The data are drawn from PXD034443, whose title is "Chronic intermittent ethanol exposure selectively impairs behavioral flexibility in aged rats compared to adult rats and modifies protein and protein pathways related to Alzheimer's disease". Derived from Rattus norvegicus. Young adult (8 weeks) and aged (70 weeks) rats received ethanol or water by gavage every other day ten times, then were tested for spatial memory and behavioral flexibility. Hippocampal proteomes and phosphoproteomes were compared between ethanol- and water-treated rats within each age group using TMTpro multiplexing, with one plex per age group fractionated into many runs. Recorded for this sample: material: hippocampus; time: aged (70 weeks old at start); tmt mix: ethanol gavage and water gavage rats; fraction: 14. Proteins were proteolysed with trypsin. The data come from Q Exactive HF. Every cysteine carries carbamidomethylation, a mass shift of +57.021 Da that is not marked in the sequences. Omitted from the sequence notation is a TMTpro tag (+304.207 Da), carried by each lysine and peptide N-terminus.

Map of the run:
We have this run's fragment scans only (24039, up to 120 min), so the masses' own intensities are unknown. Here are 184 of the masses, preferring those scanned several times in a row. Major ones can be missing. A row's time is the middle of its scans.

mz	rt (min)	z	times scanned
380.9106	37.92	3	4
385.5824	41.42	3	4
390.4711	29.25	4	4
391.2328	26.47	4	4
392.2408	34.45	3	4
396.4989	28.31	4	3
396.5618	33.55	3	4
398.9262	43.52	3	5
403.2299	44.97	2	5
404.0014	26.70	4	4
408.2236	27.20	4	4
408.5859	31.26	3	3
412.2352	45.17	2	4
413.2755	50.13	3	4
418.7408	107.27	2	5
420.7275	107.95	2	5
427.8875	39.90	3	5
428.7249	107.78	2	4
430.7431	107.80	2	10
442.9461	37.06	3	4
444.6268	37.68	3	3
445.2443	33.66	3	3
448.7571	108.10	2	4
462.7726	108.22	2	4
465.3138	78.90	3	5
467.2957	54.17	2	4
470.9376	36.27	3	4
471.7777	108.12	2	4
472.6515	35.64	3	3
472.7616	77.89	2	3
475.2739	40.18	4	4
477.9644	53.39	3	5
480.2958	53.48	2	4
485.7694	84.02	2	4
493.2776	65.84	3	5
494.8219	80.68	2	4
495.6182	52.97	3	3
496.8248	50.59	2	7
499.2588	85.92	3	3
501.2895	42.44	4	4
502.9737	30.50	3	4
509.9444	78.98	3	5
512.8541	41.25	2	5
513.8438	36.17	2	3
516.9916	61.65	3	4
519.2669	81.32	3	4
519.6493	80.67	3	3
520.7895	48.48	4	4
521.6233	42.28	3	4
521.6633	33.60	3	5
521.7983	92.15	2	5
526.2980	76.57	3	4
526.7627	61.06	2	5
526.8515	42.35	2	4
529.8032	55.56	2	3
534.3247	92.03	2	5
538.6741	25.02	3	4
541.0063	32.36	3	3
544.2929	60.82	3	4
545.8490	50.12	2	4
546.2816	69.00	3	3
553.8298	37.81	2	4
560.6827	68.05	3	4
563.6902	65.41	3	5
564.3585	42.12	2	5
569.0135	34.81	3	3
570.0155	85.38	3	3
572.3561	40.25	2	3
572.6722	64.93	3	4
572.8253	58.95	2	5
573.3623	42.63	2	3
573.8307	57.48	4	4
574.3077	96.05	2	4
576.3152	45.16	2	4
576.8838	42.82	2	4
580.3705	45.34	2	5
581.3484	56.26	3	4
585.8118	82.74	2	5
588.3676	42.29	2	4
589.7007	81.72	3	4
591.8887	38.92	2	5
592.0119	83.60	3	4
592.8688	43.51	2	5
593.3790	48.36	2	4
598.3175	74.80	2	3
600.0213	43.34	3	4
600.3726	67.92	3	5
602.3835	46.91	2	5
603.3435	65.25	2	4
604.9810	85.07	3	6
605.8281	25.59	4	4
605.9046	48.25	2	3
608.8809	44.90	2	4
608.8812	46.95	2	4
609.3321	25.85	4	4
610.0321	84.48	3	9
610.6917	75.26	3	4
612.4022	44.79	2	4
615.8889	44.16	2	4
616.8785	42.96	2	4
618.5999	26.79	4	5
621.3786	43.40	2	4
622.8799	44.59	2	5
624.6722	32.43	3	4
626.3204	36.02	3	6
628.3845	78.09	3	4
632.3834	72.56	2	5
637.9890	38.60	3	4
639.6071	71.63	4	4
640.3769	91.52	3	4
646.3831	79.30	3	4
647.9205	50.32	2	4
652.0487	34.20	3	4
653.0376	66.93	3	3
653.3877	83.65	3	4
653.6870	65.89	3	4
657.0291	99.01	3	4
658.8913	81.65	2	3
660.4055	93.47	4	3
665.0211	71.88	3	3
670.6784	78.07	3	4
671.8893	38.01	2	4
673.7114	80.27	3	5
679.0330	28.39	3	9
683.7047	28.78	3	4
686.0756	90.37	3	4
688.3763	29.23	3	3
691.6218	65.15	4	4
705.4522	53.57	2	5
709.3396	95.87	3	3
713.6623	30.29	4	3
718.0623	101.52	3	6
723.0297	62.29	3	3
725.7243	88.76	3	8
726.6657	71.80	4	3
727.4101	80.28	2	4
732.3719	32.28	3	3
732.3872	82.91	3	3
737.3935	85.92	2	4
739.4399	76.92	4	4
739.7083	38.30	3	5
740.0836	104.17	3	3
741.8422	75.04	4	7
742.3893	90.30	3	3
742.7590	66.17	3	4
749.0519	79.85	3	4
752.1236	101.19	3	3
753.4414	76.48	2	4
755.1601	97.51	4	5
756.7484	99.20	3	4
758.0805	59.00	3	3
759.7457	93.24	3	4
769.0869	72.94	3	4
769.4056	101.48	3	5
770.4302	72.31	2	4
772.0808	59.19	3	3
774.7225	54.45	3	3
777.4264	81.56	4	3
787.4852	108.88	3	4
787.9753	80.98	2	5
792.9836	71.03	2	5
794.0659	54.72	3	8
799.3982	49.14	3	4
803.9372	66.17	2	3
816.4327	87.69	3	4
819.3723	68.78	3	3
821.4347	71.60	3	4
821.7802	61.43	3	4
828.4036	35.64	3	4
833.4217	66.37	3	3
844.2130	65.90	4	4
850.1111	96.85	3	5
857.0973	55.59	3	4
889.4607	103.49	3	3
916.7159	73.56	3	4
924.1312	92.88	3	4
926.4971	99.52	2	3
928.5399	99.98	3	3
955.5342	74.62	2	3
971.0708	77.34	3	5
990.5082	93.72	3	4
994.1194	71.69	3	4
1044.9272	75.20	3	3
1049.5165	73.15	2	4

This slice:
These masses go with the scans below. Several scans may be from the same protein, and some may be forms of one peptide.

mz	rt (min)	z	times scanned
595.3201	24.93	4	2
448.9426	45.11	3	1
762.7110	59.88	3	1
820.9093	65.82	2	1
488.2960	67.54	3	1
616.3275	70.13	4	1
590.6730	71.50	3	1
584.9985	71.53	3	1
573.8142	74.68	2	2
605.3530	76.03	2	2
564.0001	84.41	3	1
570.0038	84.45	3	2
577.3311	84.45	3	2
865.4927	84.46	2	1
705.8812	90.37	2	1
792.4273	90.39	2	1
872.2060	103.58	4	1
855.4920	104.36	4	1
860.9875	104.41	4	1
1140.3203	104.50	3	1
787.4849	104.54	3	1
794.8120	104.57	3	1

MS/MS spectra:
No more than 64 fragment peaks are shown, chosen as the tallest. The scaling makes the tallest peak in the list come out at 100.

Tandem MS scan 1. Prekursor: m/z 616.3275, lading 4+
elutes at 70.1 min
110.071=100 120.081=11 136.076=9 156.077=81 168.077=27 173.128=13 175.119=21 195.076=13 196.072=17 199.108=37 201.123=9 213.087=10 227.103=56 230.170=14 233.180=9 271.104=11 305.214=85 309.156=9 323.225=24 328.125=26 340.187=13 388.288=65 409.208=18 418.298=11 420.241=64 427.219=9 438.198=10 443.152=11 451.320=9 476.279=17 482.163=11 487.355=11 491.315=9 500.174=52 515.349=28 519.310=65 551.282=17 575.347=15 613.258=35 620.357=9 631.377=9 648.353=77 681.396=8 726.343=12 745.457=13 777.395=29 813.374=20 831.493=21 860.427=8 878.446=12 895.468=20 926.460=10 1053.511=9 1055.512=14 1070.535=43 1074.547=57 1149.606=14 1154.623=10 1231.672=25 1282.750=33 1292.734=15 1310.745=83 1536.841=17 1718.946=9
Proposed sequence: DVEETKPELSLLGDGDH, 99%
What each peak is:
| m/z | ion |
|---|---|
| 110.071 | immonium H |
| 305.214 | intact tag |
| 1310.745 | b6 |
| 156.077 | y1 |
| 648.353 | b3 |
| 519.310 | b2 |
| 420.241 | b1 |
| 227.103 | int. PE |
| 500.174 | y5 |
| 199.108 | int. PE-CO |
| 613.258 | y6 |
| 1282.750 | a6 |
| 777.395 | b4 |
| 328.125 | y3 |
| 813.374 | y8 |
| 1536.841 | b8 |
| 1292.734 | b6-H2O |
| 340.187 | int. PEL |
| 173.128 | int. LS-CO |
| 878.446 | b5 |
| 726.343 | y7 |
| 482.163 | y5-H2O |
| 443.152 | y4 |
| 271.104 | y2 |
| 926.460 | y9 |
| 201.123 | int. LS |
| 1718.946 | b10-H2O |
| 620.357 | a3 |
| 491.315 | a2 |
| 427.219 | int. PELS |
| 860.427 | b5-H2O |

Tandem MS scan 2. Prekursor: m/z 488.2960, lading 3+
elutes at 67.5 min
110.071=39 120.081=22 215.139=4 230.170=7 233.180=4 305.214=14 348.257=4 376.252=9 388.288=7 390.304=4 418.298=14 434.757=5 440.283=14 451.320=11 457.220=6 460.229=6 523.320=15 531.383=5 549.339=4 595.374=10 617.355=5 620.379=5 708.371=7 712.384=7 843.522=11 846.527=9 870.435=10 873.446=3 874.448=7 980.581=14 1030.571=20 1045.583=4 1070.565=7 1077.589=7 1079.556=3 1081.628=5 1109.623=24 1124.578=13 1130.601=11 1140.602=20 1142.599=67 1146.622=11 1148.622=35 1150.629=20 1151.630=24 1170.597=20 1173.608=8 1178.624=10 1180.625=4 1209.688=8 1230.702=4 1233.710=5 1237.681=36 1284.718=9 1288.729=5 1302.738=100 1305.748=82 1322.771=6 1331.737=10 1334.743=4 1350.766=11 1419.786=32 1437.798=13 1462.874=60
Proposed sequence: IISLDGSK + a sodium ion in place of a proton (+21.982 Da) (site open), 35%
What each peak is:
| m/z | ion |
|---|---|
| 1462.874 | precursor |
| 418.298 | b1 |
| 305.214 | intact tag |
| 451.320 | y1 |
| 595.374 | y3 |
| 531.383 | b2 |
| 1045.583 | y7 |
| 390.304 | a1 |

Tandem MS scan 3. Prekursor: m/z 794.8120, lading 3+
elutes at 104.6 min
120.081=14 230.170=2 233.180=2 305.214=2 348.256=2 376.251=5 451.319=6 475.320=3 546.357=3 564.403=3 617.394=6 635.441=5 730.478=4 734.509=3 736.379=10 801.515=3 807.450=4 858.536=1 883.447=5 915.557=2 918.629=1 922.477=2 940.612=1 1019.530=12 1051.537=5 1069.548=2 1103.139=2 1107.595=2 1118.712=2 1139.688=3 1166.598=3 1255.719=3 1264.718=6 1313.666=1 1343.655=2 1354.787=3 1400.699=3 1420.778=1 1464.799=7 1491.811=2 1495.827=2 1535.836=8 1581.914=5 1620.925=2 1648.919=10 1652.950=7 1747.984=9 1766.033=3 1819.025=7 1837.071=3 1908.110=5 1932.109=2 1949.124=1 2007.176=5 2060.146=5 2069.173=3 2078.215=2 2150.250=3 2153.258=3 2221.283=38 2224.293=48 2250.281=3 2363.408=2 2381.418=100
Proposed sequence: AVAAIAGGLVDAEALVALK + a sodium ion in place of a proton (+21.982 Da) (site open), 90%
What each peak is:
| m/z | ion |
|---|---|
| 1648.919 | b15 |
| 1747.984 | b16 |
| 1535.836 | b14 |
| 1819.025 | b17 |
| 1652.950 | y14 |
| 1464.799 | b13 |
| 1264.718 | b11 |
| 451.319 | y1 |
| 617.394 | b4 |
| 635.441 | y3 |
| 1581.914 | y13 |
| 1908.110 | y17 |
| 2007.176 | y18 |
| 376.251 | b1 |
| 730.478 | b5 |
| 546.357 | b3 |
| 1255.719 | y9 |
| 475.320 | b2 |
| 564.403 | y2 |
| 1837.071 | y16 |
| 801.515 | b6 |
| 1766.033 | y15 |
| 1354.787 | y10 |
| 734.509 | y4 |
| 1932.109 | b18 |
| 915.557 | b8 |
| 1118.712 | y8 |
| 348.256 | a1 |
| 305.214 | intact tag |
| 1620.925 | a15 |
| 858.536 | b7 |
| 918.629 | y6 |

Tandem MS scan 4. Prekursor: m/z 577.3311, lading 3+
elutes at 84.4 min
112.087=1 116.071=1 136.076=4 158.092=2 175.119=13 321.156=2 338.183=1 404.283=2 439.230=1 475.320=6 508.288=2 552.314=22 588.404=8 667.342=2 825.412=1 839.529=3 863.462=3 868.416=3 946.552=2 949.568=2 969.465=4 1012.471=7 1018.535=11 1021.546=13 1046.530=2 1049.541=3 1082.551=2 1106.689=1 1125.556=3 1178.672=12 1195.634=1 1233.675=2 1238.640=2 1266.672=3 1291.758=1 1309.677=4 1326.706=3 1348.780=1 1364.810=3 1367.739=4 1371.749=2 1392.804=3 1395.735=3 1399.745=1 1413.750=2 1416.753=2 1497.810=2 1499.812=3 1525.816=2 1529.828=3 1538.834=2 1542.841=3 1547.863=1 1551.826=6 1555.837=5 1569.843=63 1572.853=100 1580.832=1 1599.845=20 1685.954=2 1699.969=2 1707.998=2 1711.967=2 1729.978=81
Proposed sequence: unknown

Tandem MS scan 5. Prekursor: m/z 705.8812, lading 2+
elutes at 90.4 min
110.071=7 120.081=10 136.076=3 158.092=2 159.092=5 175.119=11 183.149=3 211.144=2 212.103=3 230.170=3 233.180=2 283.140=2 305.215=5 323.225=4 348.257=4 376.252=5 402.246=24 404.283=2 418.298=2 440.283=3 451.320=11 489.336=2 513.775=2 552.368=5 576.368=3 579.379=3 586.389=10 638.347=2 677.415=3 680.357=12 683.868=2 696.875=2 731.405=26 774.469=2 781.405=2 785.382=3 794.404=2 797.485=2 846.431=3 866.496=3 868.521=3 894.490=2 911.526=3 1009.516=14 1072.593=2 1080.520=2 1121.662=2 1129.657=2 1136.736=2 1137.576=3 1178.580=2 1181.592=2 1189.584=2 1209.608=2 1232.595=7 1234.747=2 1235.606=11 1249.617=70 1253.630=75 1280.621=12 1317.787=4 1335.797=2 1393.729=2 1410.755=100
Proposed sequence: PYDTLDQVR, 99%
What each peak is:
| m/z | ion |
|---|---|
| 1410.755 | precursor |
| 731.405 | y6 |
| 402.246 | y3 |
| 1009.516 | b6 |
| 680.357 | b3 |
| 175.119 | y1 |
| 305.215 | intact tag |
| 136.076 | immonium Y |
| 866.496 | a5 |
| 1137.576 | b7 |
| 846.431 | y7 |
| 894.490 | b5 |
| 781.405 | b4 |
| 158.092 | y1-NH3 |
| 696.875 | precursor-H2O++ |

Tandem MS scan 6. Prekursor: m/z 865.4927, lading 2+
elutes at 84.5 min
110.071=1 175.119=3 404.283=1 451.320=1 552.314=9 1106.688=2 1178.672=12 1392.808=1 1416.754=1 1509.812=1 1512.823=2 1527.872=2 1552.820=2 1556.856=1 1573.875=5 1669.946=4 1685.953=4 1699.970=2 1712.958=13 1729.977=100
Proposed sequence: VALIGSPVDLTYR with a sodium ion in place of a proton (+21.982 Da) (unlocalised), 40%
What each peak is:
| m/z | ion |
|---|---|
| 1729.977 | precursor |
| 1178.672 | b9 |
| 552.314 | y4 |
| 175.119 | y1 |
| 1392.808 | b11 |
| 404.283 | b1 |

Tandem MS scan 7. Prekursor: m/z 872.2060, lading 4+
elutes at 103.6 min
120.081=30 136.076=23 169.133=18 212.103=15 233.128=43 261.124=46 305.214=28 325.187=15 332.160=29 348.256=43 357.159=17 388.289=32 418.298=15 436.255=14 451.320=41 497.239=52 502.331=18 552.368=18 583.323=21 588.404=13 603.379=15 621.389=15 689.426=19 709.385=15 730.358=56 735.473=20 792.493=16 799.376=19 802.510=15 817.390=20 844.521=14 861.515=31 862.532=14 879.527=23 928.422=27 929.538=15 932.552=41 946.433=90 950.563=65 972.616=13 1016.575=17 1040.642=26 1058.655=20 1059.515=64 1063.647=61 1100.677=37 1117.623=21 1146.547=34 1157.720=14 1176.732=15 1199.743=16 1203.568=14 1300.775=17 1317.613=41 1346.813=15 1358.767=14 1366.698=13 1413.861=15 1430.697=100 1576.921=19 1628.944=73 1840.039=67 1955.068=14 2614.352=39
Proposed sequence: MFM(+15.99)SELSGNIIDICPVGALTSKPYAF, 99%
What each peak is:
| m/z | ion |
|---|---|
| 1430.697 | b10 |
| 946.433 | b5 |
| 1059.515 | b6 |
| 730.358 | b3 |
| 497.239 | y4 |
| 1317.613 | b9 |
| 1146.547 | b7 |
| 120.081 | immonium F |
| 332.160 | int. PYA |
| 305.214 | intact tag |
| 928.422 | b5-H2O |
| 136.076 | immonium Y |
| 1117.623 | y7 |
| 583.323 | b2 |
| 817.390 | b4 |
| 799.376 | b4-H2O |
| 357.159 | int. CPV |
| 1016.575 | y6 |
| 325.187 | int. PVGA |
| 603.379 | int. TSK-H2O |
| 621.389 | int. TSK |
| 929.538 | y5 |
| 1358.767 | y10 |
| 1203.568 | b8 |
| 436.255 | b1 |
| 1366.698 | b10-CH4SO |

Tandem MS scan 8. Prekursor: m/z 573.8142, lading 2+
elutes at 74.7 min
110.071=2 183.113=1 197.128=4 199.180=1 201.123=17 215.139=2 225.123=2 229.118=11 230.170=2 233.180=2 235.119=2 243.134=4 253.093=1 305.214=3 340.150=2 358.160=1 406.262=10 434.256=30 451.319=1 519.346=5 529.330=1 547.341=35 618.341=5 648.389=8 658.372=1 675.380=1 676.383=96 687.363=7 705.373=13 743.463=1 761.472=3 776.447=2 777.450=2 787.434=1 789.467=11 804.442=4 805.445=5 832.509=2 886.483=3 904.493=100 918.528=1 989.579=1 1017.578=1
Proposed sequence: no confident match

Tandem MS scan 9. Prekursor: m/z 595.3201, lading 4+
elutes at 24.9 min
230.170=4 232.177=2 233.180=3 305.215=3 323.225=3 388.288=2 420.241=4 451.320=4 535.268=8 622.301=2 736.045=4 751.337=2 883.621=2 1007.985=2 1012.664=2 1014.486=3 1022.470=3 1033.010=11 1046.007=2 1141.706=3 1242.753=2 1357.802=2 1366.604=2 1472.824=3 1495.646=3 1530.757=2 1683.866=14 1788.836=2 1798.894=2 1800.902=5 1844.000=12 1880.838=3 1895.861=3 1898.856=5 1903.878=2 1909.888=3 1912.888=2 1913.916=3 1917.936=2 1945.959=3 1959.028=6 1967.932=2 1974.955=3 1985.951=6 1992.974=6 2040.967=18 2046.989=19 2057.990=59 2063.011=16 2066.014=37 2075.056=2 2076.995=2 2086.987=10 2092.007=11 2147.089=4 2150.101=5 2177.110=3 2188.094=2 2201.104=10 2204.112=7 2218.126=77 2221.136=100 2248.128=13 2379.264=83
Proposed sequence: DDSERDNTEEKK, 90%
What each peak is:
| m/z | ion |
|---|---|
| 1844.000 | y10 |
| 535.268 | b2 |
| 1959.028 | y11 |
| 451.320 | y1 |
| 420.241 | b1 |
| 1495.646 | b10 |
| 305.215 | intact tag |
| 1141.706 | y4 |
| 1022.470 | b6 |
| 1242.753 | y5 |
| 751.337 | b4 |
| 622.301 | b3 |
| 883.621 | y2 |
| 1012.664 | y3 |
| 1366.604 | b9 |

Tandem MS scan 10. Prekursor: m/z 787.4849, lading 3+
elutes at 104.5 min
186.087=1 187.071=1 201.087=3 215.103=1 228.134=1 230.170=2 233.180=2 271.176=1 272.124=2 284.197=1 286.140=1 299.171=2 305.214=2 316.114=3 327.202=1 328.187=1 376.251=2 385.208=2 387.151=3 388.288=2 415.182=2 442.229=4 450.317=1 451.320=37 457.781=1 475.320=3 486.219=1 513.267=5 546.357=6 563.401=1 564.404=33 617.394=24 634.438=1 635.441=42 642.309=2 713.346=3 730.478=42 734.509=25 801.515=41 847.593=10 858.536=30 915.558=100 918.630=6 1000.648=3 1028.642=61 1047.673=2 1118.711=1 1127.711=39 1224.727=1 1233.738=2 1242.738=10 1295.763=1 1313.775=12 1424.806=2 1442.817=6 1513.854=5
Compared with scan 3, the neutral mass is about 21.98 Da lighter. The peaks in common include scan 3's b7, b8, y1, y2, y3, y4, y6 and y8. Moved by the same mass: scan 3's b11 to 1242.738, b13 to 1442.817, b14 to 1513.854, y9 to 1233.738.
Proposed sequence: AVAAIAGGLVDAEALVALK, 99%
What each peak is:
| m/z | ion |
|---|---|
| 915.558 | b8 |
| 1028.642 | b9 |
| 730.478 | b5 |
| 635.441 | y3 |
| 801.515 | b6 |
| 1127.711 | b10 |
| 451.320 | y1 |
| 564.404 | y2 |
| 858.536 | b7 |
| 734.509 | y4 |
| 617.394 | b4 |
| 1313.775 | b12 |
| 1242.738 | b11 |
| 847.593 | y5 |
| 918.630 | y6 |
| 1442.817 | b13 |
| 546.357 | b3 |
| 1513.854 | b14 |
| 316.114 | int. DAE |
| 1000.648 | a9 |
| 201.087 | int. AE |
| 475.320 | b2 |
| 387.151 | int. DAEA |
| 415.182 | int. VDAE |
| 1233.738 | y9 |
| 305.214 | intact tag |
| 1047.673 | y7 |
| 385.208 | int. GLVD |
| 376.251 | b1 |
| 272.124 | int. AEA |
| 299.171 | int. IAGG |
| 1424.806 | b13-H2O |
| 187.071 | int. DA |
| 286.140 | int. VDA |
| 328.187 | int. LVD |
| 186.087 | int. AGG |
| 1224.727 | b11-H2O |
| 284.197 | int. ALV |
| 215.103 | int. VD |
| 327.202 | int. AAIA |
| 228.134 | int. GGL |
| 1295.763 | b12-H2O |
| 1118.711 | y8 |

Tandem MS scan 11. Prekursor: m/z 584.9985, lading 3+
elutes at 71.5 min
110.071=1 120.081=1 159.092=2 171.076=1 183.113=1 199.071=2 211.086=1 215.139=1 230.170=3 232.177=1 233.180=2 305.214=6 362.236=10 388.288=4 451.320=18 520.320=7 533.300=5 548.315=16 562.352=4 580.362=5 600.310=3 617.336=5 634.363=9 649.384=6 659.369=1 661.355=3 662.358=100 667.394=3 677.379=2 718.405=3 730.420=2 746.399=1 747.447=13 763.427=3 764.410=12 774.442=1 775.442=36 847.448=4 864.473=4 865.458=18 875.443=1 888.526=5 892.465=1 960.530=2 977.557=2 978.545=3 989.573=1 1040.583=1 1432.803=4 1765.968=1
Proposed sequence: GWNILTN(-17.03)SEK, 90%
What each peak is:
| m/z | ion |
|---|---|
| 662.358 | b3 |
| 775.442 | b4 |
| 451.320 | y1 |
| 865.458 | y5 |
| 548.315 | b2 |
| 747.447 | a4 |
| 764.410 | y4 |
| 362.236 | b1 |
| 634.363 | a3 |
| 520.320 | a2 |
| 649.384 | y3-H2O |
| 305.214 | intact tag |
| 580.362 | y2 |
| 888.526 | b5 |
| 562.352 | y2-H2O |
| 847.448 | y5-H2O |
| 978.545 | y6 |
| 667.394 | y3 |
| 159.092 | immonium W |
| 199.071 | int. TN(-17.03) |
| 960.530 | y6-H2O |
| 215.139 | int. LT |
| 746.399 | y4-H2O |
| 171.076 | int. TN(-17.03)-CO |
| 989.573 | b6 |

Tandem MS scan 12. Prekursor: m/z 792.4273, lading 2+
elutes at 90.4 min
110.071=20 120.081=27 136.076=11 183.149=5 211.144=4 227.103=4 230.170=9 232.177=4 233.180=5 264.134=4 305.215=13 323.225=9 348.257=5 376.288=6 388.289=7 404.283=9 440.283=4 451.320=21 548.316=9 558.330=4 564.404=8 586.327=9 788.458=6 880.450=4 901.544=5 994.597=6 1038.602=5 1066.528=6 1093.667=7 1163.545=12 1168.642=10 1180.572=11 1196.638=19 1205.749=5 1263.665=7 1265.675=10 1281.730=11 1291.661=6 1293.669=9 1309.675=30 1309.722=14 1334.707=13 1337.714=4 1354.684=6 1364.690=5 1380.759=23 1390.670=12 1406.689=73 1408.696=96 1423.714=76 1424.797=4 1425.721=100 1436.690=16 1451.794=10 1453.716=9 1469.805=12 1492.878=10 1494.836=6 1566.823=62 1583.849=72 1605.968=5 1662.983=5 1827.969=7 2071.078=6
Proposed sequence: unknown

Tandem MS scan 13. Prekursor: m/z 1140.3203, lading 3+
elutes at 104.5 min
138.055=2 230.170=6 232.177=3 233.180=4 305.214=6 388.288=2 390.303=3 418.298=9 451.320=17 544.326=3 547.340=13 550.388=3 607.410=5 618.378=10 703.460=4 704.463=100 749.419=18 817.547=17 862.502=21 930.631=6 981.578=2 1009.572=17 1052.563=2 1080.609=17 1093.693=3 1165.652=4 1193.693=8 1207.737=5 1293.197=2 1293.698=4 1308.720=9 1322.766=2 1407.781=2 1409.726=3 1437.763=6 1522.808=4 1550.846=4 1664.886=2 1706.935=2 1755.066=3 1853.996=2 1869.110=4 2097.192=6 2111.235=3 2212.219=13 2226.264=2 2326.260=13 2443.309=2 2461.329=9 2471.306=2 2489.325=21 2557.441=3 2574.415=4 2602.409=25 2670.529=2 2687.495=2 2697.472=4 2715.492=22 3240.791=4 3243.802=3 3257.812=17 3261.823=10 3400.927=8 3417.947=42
Proposed sequence: LEAMLFAIDEINKDNYLLPGVK, 99%
What each peak is:
| m/z | ion |
|---|---|
| 704.463 | y4 |
| 2602.409 | b17 |
| 2715.492 | b18 |
| 862.502 | b5 |
| 2489.325 | b16 |
| 749.419 | b4 |
| 451.320 | y1 |
| 817.547 | y5 |
| 1080.609 | b7 |
| 1009.572 | b6 |
| 547.340 | b2 |
| 2212.219 | b14 |
| 2326.260 | b15 |
| 618.378 | b3 |
| 418.298 | b1 |
| 2461.329 | a16 |
| 1308.720 | b9 |
| 1193.693 | b8 |
| 2097.192 | b13 |
| 305.214 | intact tag |
| 1437.763 | b10 |
| 930.631 | y6 |
| 607.410 | y3 |
| 1207.737 | y8 |
| 1550.846 | b11 |
| 1293.698 | b17-NH3++ 13C |
| 2574.415 | a17 |
| 1869.110 | y11 |
| 2697.472 | b18-H2O |
| 550.388 | y2 |
| 2111.235 | y13 |
| 390.303 | a1 |
| 2557.441 | y17 |
| 1755.066 | y10 |
| 1093.693 | y7 |
| 2687.495 | a18 |
| 1664.886 | b12 |
| 2226.264 | y14 |
| 2670.529 | y18 |
| 2471.306 | b16-H2O |
| 1322.766 | y9 |
| 1293.197 | b17-NH3++ |
| 981.578 | a6 |

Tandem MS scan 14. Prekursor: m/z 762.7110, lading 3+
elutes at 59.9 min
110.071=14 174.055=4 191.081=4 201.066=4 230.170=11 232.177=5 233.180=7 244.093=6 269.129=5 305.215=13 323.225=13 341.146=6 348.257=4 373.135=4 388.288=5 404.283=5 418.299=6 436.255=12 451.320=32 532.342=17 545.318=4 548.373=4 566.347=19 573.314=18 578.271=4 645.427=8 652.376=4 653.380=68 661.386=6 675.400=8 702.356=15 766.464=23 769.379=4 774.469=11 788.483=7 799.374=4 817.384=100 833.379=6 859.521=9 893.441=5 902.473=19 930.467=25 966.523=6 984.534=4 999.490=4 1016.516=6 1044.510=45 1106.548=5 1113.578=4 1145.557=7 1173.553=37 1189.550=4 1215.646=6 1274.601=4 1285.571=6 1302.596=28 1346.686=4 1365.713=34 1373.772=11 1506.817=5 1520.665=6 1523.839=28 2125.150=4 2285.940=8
Proposed sequence: MHEDINEEW(+31.99)ISDK, 90%
What each peak is:
| m/z | ion |
|---|---|
| 817.384 | b4 |
| 653.380 | y3 |
| 1044.510 | b6 |
| 1173.553 | b7 |
| 451.320 | y1 |
| 1302.596 | b8 |
| 930.467 | b5 |
| 766.464 | y4 |
| 566.347 | y2 |
| 902.473 | a5 |
| 573.314 | b2 |
| 702.356 | b3 |
| 110.071 | immonium H |
| 305.215 | intact tag |
| 436.255 | b1 |
| 1145.557 | a7 |
| 1520.665 | b9 |
| 1016.516 | a6 |
| 1285.571 | b8-NH3 |
| 966.523 | y5-H2O |
| 244.093 | int. NE |
| 1274.601 | a8 |
| 545.318 | a2 |
| 373.135 | int. NEE |
| 984.534 | y5 |
| 578.271 | b7-H2O++ |
| 1113.578 | y6 |
| 799.374 | b4-H2O |

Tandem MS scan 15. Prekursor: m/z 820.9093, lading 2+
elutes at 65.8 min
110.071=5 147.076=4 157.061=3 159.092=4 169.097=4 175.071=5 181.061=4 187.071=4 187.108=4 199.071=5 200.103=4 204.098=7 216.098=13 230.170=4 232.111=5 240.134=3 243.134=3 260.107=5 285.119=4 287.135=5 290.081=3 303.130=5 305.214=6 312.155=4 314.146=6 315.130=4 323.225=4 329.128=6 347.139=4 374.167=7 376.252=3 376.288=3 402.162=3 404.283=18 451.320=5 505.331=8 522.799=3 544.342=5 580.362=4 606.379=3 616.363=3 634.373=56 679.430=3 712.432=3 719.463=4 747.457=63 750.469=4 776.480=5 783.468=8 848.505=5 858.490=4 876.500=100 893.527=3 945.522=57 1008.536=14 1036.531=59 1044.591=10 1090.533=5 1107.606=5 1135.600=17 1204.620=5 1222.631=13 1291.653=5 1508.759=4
Proposed sequence: VTELECVSSQAN, 99%
What each peak is:
| m/z | ion |
|---|---|
| 876.500 | b5 |
| 747.457 | b4 |
| 1036.531 | b6 |
| 634.373 | b3 |
| 404.283 | b1 |
| 1135.600 | b7 |
| 1008.536 | a6 |
| 1222.631 | b8 |
| 216.098 | int. SQ |
| 505.331 | b2 |
| 204.098 | y2 |
| 374.167 | int. SSQA |
| 329.128 | int. CVS-H2O |
| 314.146 | y3-H2O |
| 305.214 | intact tag |
| 1107.606 | a7 |
| 1204.620 | b8-H2O |
| 232.111 | int. CV-CO |
| 287.135 | int. SQA |
| 848.505 | a5 |
| 260.107 | int. CV |
| 303.130 | int. SSQ |
| 175.071 | int. SS |
| 1291.653 | b9-H2O |
| 719.463 | a4 |
| 858.490 | b5-H2O |
| 347.139 | int. CVS |
| 315.130 | y3-NH3 |
| 200.103 | int. QA |
| 187.071 | y2-NH3 |
| 285.119 | int. SSQ-H2O |
| 1508.759 | b11 |
| 169.097 | int. VS-H2O |
| 187.108 | int. VS |
| 147.076 | int. SS-CO |
| 606.379 | a3 |
| 376.288 | a1 |
| 290.081 | int. EC |
| 402.162 | y4-NH3 |
| 243.134 | int. EL |
| 616.363 | b3-H2O |
| 157.061 | int. SS-H2O |

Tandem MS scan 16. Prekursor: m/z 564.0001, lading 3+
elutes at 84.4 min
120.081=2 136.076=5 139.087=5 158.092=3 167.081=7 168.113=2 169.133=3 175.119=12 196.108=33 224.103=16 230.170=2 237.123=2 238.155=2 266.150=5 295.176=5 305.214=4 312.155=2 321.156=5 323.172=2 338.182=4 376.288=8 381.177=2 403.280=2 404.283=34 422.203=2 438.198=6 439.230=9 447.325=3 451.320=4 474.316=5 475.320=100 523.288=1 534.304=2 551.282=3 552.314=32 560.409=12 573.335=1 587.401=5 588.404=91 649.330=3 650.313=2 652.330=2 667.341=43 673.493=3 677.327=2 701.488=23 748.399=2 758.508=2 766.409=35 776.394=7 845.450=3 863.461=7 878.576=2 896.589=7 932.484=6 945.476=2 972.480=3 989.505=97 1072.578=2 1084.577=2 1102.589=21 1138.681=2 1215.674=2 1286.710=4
Proposed sequence: VALIGS(-18.01)PVDLTYR, 90%
What each peak is:
| m/z | ion |
|---|---|
| 475.320 | b2 |
| 989.505 | y9 |
| 588.404 | b3 |
| 667.341 | y5 |
| 766.409 | y6 |
| 404.283 | b1 |
| 552.314 | y4 |
| 701.488 | b4 |
| 1102.589 | y10 |
| 224.103 | int. GS(-18.01)P |
| 175.119 | y1 |
| 560.409 | a3 |
| 439.230 | y3 |
| 376.288 | a1 |
| 167.081 | int. S(-18.01)P |
| 863.461 | y7 |
| 932.484 | y8 |
| 139.087 | int. S(-18.01)P-CO |
| 321.156 | y2-NH3 |
| 266.150 | int. S(-18.01)PV |
| 136.076 | immonium Y |
| 305.214 | intact tag |
| 338.182 | y2 |
| 1286.710 | y12 |
| 447.325 | a2 |
| 845.450 | y7-H2O |
| 972.480 | y9-NH3 |
| 673.493 | a4 |
| 649.330 | y5-H2O |
| 158.092 | y1-NH3 |
| 312.155 | int. PVD |
| 1084.577 | y10-H2O |
| 534.304 | y4-H2O |
| 650.313 | y5-NH3 |
| 422.203 | y3-NH3 |
| 323.172 | int. GS(-18.01)PV |
| 748.399 | y6-H2O |
| 1215.674 | y11 |
| 1138.681 | b9 |
| 758.508 | b5 |
| 381.177 | int. S(-18.01)PVD |

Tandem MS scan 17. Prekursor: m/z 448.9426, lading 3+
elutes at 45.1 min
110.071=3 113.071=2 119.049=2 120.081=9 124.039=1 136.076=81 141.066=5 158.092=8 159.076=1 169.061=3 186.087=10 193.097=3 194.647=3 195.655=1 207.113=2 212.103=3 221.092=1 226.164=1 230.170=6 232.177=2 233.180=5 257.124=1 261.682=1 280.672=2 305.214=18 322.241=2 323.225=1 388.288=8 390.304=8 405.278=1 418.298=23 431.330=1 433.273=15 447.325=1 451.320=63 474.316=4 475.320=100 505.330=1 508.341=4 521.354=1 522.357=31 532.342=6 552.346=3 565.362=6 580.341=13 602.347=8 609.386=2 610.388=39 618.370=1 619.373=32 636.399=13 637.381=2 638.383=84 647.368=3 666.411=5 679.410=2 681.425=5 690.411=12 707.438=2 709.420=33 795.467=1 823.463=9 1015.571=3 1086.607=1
Proposed sequence: LGYANAK, 99%
What each peak is:
| m/z | ion |
|---|---|
| 475.320 | b2 |
| 638.383 | b3 |
| 136.076 | immonium Y |
| 451.320 | y1 |
| 610.388 | a3 |
| 709.420 | b4 |
| 619.373 | y3-NH3 |
| 522.357 | y2 |
| 418.298 | b1 |
| 305.214 | intact tag |
| 636.399 | y3 |
| 690.411 | y4-NH3 |
| 186.087 | int. AN |
| 823.463 | b5 |
| 158.092 | int. AN-CO |
| 390.304 | a1 |
| 681.425 | a4 |
| 193.097 | int. GY-CO |
| 707.438 | y4 |
| 505.330 | y2-NH3 |
| 795.467 | a5 |
| 447.325 | a2 |
| 261.682 | y2++ |
| 257.124 | int. ANA |
| 226.164 | y1++ |
| 221.092 | int. GY |

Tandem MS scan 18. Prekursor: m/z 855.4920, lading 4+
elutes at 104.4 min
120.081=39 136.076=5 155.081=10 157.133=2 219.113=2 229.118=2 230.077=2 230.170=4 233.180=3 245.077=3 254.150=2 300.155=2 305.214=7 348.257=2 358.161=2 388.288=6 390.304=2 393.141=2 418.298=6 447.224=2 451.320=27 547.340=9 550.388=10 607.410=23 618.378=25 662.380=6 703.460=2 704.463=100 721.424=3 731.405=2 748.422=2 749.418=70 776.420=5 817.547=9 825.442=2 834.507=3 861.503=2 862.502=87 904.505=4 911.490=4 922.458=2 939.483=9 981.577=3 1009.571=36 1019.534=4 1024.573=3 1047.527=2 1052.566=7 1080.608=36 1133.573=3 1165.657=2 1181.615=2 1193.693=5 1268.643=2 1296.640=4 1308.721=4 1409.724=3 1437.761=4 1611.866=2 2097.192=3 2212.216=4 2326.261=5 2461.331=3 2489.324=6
Same neutral mass as scan 13, at another charge and at about the same time. Recurring here: that scan's b14, b15, b16, y1, y2, y3, y4 and y5.
Proposed sequence: LEAMLFAIDEINKDNYLLPGVK, 99%
What each peak is:
| m/z | ion |
|---|---|
| 704.463 | y4 |
| 862.502 | b5 |
| 749.418 | b4 |
| 120.081 | immonium F |
| 1080.608 | b7 |
| 1009.571 | b6 |
| 451.320 | y1 |
| 618.378 | b3 |
| 607.410 | y3 |
| 155.081 | int. PG |
| 550.388 | y2 |
| 547.340 | b2 |
| 817.547 | y5 |
| 305.214 | intact tag |
| 418.298 | b1 |
| 2489.324 | b16 |
| 662.380 | int. NKD |
| 1193.693 | b8 |
| 2326.261 | b15 |
| 136.076 | immonium Y |
| 776.420 | int. NKDN |
| 1308.721 | b9 |
| 1437.761 | b10 |
| 2212.216 | b14 |
| 2097.192 | b13 |
| 834.507 | a5 |
| 245.077 | int. DE |
| 721.424 | a4 |
| 981.577 | a6 |
| 2461.331 | a16 |
| 825.442 | int. KDNY |
| 358.161 | int. IDE |
| 447.224 | int. FAID |
| 254.150 | int. PGV |
| 300.155 | int. AID |
| 229.118 | int. ID |
| 219.113 | int. FA |
| 731.405 | b4-H2O |
| 390.304 | a1 |
| 230.077 | int. DN |
| 393.141 | int. DNY |

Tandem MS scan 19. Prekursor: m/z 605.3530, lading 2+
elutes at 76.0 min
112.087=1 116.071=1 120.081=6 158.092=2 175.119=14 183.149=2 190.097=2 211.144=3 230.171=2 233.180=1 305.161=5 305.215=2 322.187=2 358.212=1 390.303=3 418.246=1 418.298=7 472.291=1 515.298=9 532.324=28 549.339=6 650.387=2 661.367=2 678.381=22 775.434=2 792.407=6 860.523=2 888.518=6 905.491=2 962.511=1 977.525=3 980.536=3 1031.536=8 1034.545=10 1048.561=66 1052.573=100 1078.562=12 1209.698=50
Proposed sequence: IMEPLFR, 99%
What each peak is:
| m/z | ion |
|---|---|
| 1209.698 | precursor |
| 532.324 | y4 |
| 678.381 | b3 |
| 175.119 | y1 |
| 515.298 | y4-NH3 |
| 418.298 | b1 |
| 888.518 | b5 |
| 120.081 | immonium F |
| 792.407 | y6 |
| 549.339 | b2 |
| 305.161 | y2-NH3 |
| 390.303 | a1 |
| 305.215 | intact tag |
| 158.092 | y1-NH3 |
| 860.523 | a5 |
| 650.387 | a3 |
| 775.434 | b4 |
| 322.187 | y2 |
| 661.367 | y5 |
| 358.212 | int. PLF |
| 112.087 | immonium R-NH3 |
| 418.246 | y3-NH3 |

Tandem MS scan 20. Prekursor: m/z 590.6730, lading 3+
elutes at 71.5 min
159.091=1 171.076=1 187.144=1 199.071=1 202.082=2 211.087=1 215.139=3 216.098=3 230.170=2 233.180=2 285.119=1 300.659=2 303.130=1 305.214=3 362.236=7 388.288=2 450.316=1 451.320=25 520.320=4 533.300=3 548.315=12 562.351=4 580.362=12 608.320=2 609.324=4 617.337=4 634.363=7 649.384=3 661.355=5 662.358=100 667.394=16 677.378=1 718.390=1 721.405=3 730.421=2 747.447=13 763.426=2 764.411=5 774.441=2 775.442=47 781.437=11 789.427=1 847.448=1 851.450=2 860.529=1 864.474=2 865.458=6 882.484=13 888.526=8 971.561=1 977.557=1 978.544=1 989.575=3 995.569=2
Relative to scan 11, the neutral mass is about 17.02 Da heavier. The peaks in common include that scan's b2, b3, b4, b5, b6, y1, y2 and y3. Moved by the same mass: that scan's y4 to 781.437, y5 to 882.484, y6 to 995.569.
Proposed sequence: GWNILTNSEK, 99%
What each peak is:
| m/z | ion |
|---|---|
| 662.358 | b3 |
| 775.442 | b4 |
| 451.320 | y1 |
| 667.394 | y3 |
| 882.484 | y5 |
| 747.447 | a4 |
| 580.362 | y2 |
| 548.315 | b2 |
| 781.437 | y4 |
| 888.526 | b5 |
| 634.363 | a3 |
| 362.236 | b1 |
| 865.458 | y5-NH3 |
| 764.411 | y4-NH3 |
| 520.320 | a2 |
| 562.351 | y2-H2O |
| 305.214 | intact tag |
| 989.575 | b6 |
| 216.098 | int. TN |
| 649.384 | y3-H2O |
| 215.139 | int. LT |
| 995.569 | y6 |
| 864.474 | y5-H2O |
| 202.082 | int. NS |
| 763.426 | y4-H2O |
| 978.544 | y6-NH3 |
| 971.561 | b6-H2O |
| 159.091 | immonium W |
| 303.130 | int. TNS |
| 285.119 | int. TNS-H2O |
| 187.144 | int. LT-CO |
| 977.557 | y6-H2O |
| 860.529 | a5 |

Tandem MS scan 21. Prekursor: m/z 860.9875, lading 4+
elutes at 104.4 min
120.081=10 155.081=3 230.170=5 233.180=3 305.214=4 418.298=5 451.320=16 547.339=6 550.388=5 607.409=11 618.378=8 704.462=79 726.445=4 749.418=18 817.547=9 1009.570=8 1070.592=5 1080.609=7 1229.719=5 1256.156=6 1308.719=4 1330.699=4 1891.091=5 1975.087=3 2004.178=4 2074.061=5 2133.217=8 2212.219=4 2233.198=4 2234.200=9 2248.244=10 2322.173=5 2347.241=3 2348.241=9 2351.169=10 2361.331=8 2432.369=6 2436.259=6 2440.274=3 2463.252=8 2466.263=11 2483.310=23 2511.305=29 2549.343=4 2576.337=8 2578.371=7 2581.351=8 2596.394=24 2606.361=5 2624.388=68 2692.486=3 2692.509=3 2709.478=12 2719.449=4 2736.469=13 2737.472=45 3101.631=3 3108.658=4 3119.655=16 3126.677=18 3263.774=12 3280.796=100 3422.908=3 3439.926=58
Relative to scan 13, the neutral mass is about 21.98 Da heavier. Shared peaks include that scan's b6, b7, b9, y1, y2, y3, y4 and y5. Moved by the same mass: that scan's b14 to 2234.200, b15 to 2348.241, b16 to 2511.305, b17 to 2624.388, b18 to 2737.472.
Proposed sequence: LEAMLFAIDEINKDNYLLPGVK with a sodium ion in place of a proton (+21.982 Da); the site is not settled, 90%
What each peak is:
| m/z | ion |
|---|---|
| 704.462 | y4 |
| 2624.388 | b17 |
| 2737.472 | b18 |
| 2511.305 | b16 |
| 2596.394 | a17 |
| 2483.310 | a16 |
| 749.418 | b4 |
| 451.320 | y1 |
| 2709.478 | a18 |
| 607.409 | y3 |
| 2248.244 | y14 |
| 120.081 | immonium F |
| 2348.241 | b15 |
| 817.547 | y5 |
| 2234.200 | b14 |
| 2361.331 | y15 |
| 2133.217 | y13 |
| 618.378 | b3 |
| 1009.570 | b6 |
| 1080.609 | b7 |
| 547.339 | b2 |
| 2432.369 | y16 |
| 1256.156 | b16++ |
| 418.298 | b1 |
| 2606.361 | b17-H2O |
| 550.388 | y2 |
| 1891.091 | y11 |
| 2004.178 | y12 |
| 1308.719 | b9 |
| 2719.449 | b18-H2O |
| 305.214 | intact tag |
| 155.081 | int. PG |
| 2692.509 | y18 |

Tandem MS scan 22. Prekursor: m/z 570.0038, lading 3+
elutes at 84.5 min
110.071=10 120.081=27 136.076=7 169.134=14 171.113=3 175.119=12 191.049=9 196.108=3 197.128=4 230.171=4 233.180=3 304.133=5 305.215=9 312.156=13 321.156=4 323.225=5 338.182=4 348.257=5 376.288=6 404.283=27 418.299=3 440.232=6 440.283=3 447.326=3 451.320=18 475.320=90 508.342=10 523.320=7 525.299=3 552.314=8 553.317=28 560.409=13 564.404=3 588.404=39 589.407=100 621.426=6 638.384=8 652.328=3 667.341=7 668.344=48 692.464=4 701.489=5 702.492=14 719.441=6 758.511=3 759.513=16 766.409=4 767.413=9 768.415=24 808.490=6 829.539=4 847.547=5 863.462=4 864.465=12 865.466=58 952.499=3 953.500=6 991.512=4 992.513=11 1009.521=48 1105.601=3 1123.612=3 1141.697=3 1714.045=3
Compared with scan 16, this peptide measures about 18.01 Da heavier. The peaks in common include scan 16's b4, b5, y1, y2, y4, y5, y6 and y7.
Proposed sequence: VALIGSPVDLTYR, 99%
What each peak is:
| m/z | ion |
|---|---|
| 475.320 | b2 |
| 588.404 | b3 |
| 404.283 | b1 |
| 312.156 | int. PVD |
| 560.409 | a3 |
| 175.119 | y1 |
| 305.215 | intact tag |
| 552.314 | y4 |
| 667.341 | y5 |
| 136.076 | immonium Y |
| 376.288 | a1 |
| 701.489 | b4 |
| 321.156 | y2-NH3 |
| 863.462 | y7 |
| 338.182 | y2 |
| 766.409 | y6 |
| 447.326 | a2 |
| 758.511 | b5 |

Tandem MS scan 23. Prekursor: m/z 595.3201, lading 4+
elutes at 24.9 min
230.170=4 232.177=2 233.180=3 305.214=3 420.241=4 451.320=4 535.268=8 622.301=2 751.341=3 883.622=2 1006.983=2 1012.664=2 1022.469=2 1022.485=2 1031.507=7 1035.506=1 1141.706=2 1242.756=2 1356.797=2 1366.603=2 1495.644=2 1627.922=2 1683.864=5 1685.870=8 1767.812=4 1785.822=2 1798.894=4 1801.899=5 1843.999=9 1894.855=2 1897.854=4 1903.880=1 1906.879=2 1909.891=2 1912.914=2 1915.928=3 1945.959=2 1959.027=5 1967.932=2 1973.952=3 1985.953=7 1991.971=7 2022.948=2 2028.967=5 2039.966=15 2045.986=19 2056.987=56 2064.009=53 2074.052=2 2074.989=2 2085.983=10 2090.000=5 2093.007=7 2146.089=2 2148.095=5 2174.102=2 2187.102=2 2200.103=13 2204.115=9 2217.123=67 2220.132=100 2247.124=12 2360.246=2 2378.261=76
Same precursor as scan 9 and at about the same time. The peaks in common include that scan's b10, y1, y2, y3, y4, y5, y10 and y11.
Proposed sequence: DDSERDNTEEKK, 90%
What each peak is:
| m/z | ion |
|---|---|
| 2378.261 | precursor |
| 1843.999 | y10 |
| 535.268 | b2 |
| 1959.027 | y11 |
| 451.320 | y1 |
| 420.241 | b1 |
| 305.214 | intact tag |
| 751.341 | b4 |
| 1012.664 | y3 |
| 1495.644 | b10 |
| 1356.797 | y6 |
| 1022.469 | b6 |
| 1141.706 | y4 |
| 1366.603 | b9 |
| 622.301 | b3 |
| 1242.756 | y5 |
| 1627.922 | y8 |
| 883.622 | y2 |

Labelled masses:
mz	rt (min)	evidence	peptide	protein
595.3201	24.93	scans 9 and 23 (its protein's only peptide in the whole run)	DDSERDNTEEKK	Wbp11 (rests on one peptide)
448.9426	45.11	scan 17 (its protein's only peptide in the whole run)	LGYANAK	Eif2s3 (or a close relative) (rests on one peptide)
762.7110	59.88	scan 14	MHEDINEEW(+31.99)ISDK	Ndufs1
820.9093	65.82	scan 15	VTELECVSSQAN	Homer1
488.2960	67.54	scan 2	IISLDGSK with a sodium ion in place of a proton (+21.982 Da); the site is not settled (only a guess)	Homer1, if the peptide is right
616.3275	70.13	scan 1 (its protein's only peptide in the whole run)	DVEETKPELSLLGDGDH	Iah1 (rests on one peptide)
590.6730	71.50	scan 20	GWNILTNSEK	Ndufs1
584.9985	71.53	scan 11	GWNILTN(-17.03)SEK	Ndufs1
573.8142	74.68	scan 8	unknown	-
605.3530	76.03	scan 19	IMEPLFR	Ppp2r5c
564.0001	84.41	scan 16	VALIGS(-18.01)PVDLTYR	Ndufs1
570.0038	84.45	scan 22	VALIGSPVDLTYR	Ndufs1
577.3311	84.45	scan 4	unknown	-
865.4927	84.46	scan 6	VALIGSPVDLTYR, carrying a sodium ion in place of a proton (+21.982 Da) at an undetermined site (only a guess)	Ndufs1, if the peptide is right
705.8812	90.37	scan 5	PYDTLDQVR	Ndufs1
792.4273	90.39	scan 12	unknown	-
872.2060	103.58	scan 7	MFM(+15.99)SELSGNIIDICPVGALTSKPYAF	Ndufs1
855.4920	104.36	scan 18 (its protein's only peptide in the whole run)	LEAMLFAIDEINKDNYLLPGVK	Grm3 (rests on one peptide)
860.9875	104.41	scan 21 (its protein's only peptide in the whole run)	LEAMLFAIDEINKDNYLLPGVK + a sodium ion in place of a proton (+21.982 Da) (site open)	Grm3 (rests on one peptide)
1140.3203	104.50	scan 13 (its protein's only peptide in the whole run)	LEAMLFAIDEINKDNYLLPGVK	Grm3 (rests on one peptide)
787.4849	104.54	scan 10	AVAAIAGGLVDAEALVALK	Ndufs1
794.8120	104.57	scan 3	AVAAIAGGLVDAEALVALK and a sodium ion in place of a proton (+21.982 Da), position not fixed by the fragments	Ndufs1

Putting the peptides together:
- Scans 3, 5, 7, 10, 11, 14, 16, 20 and 22: 6 peptides of NADH-ubiquinone oxidoreductase 75 kDa subunit, mitochondrial (Ndufs1, Q66HF1). These scans cover residues 99-108, 213-238, 277-289, 337-355, 429-441 and 635-643 of its 727 residues. Scan 6 may belong here too.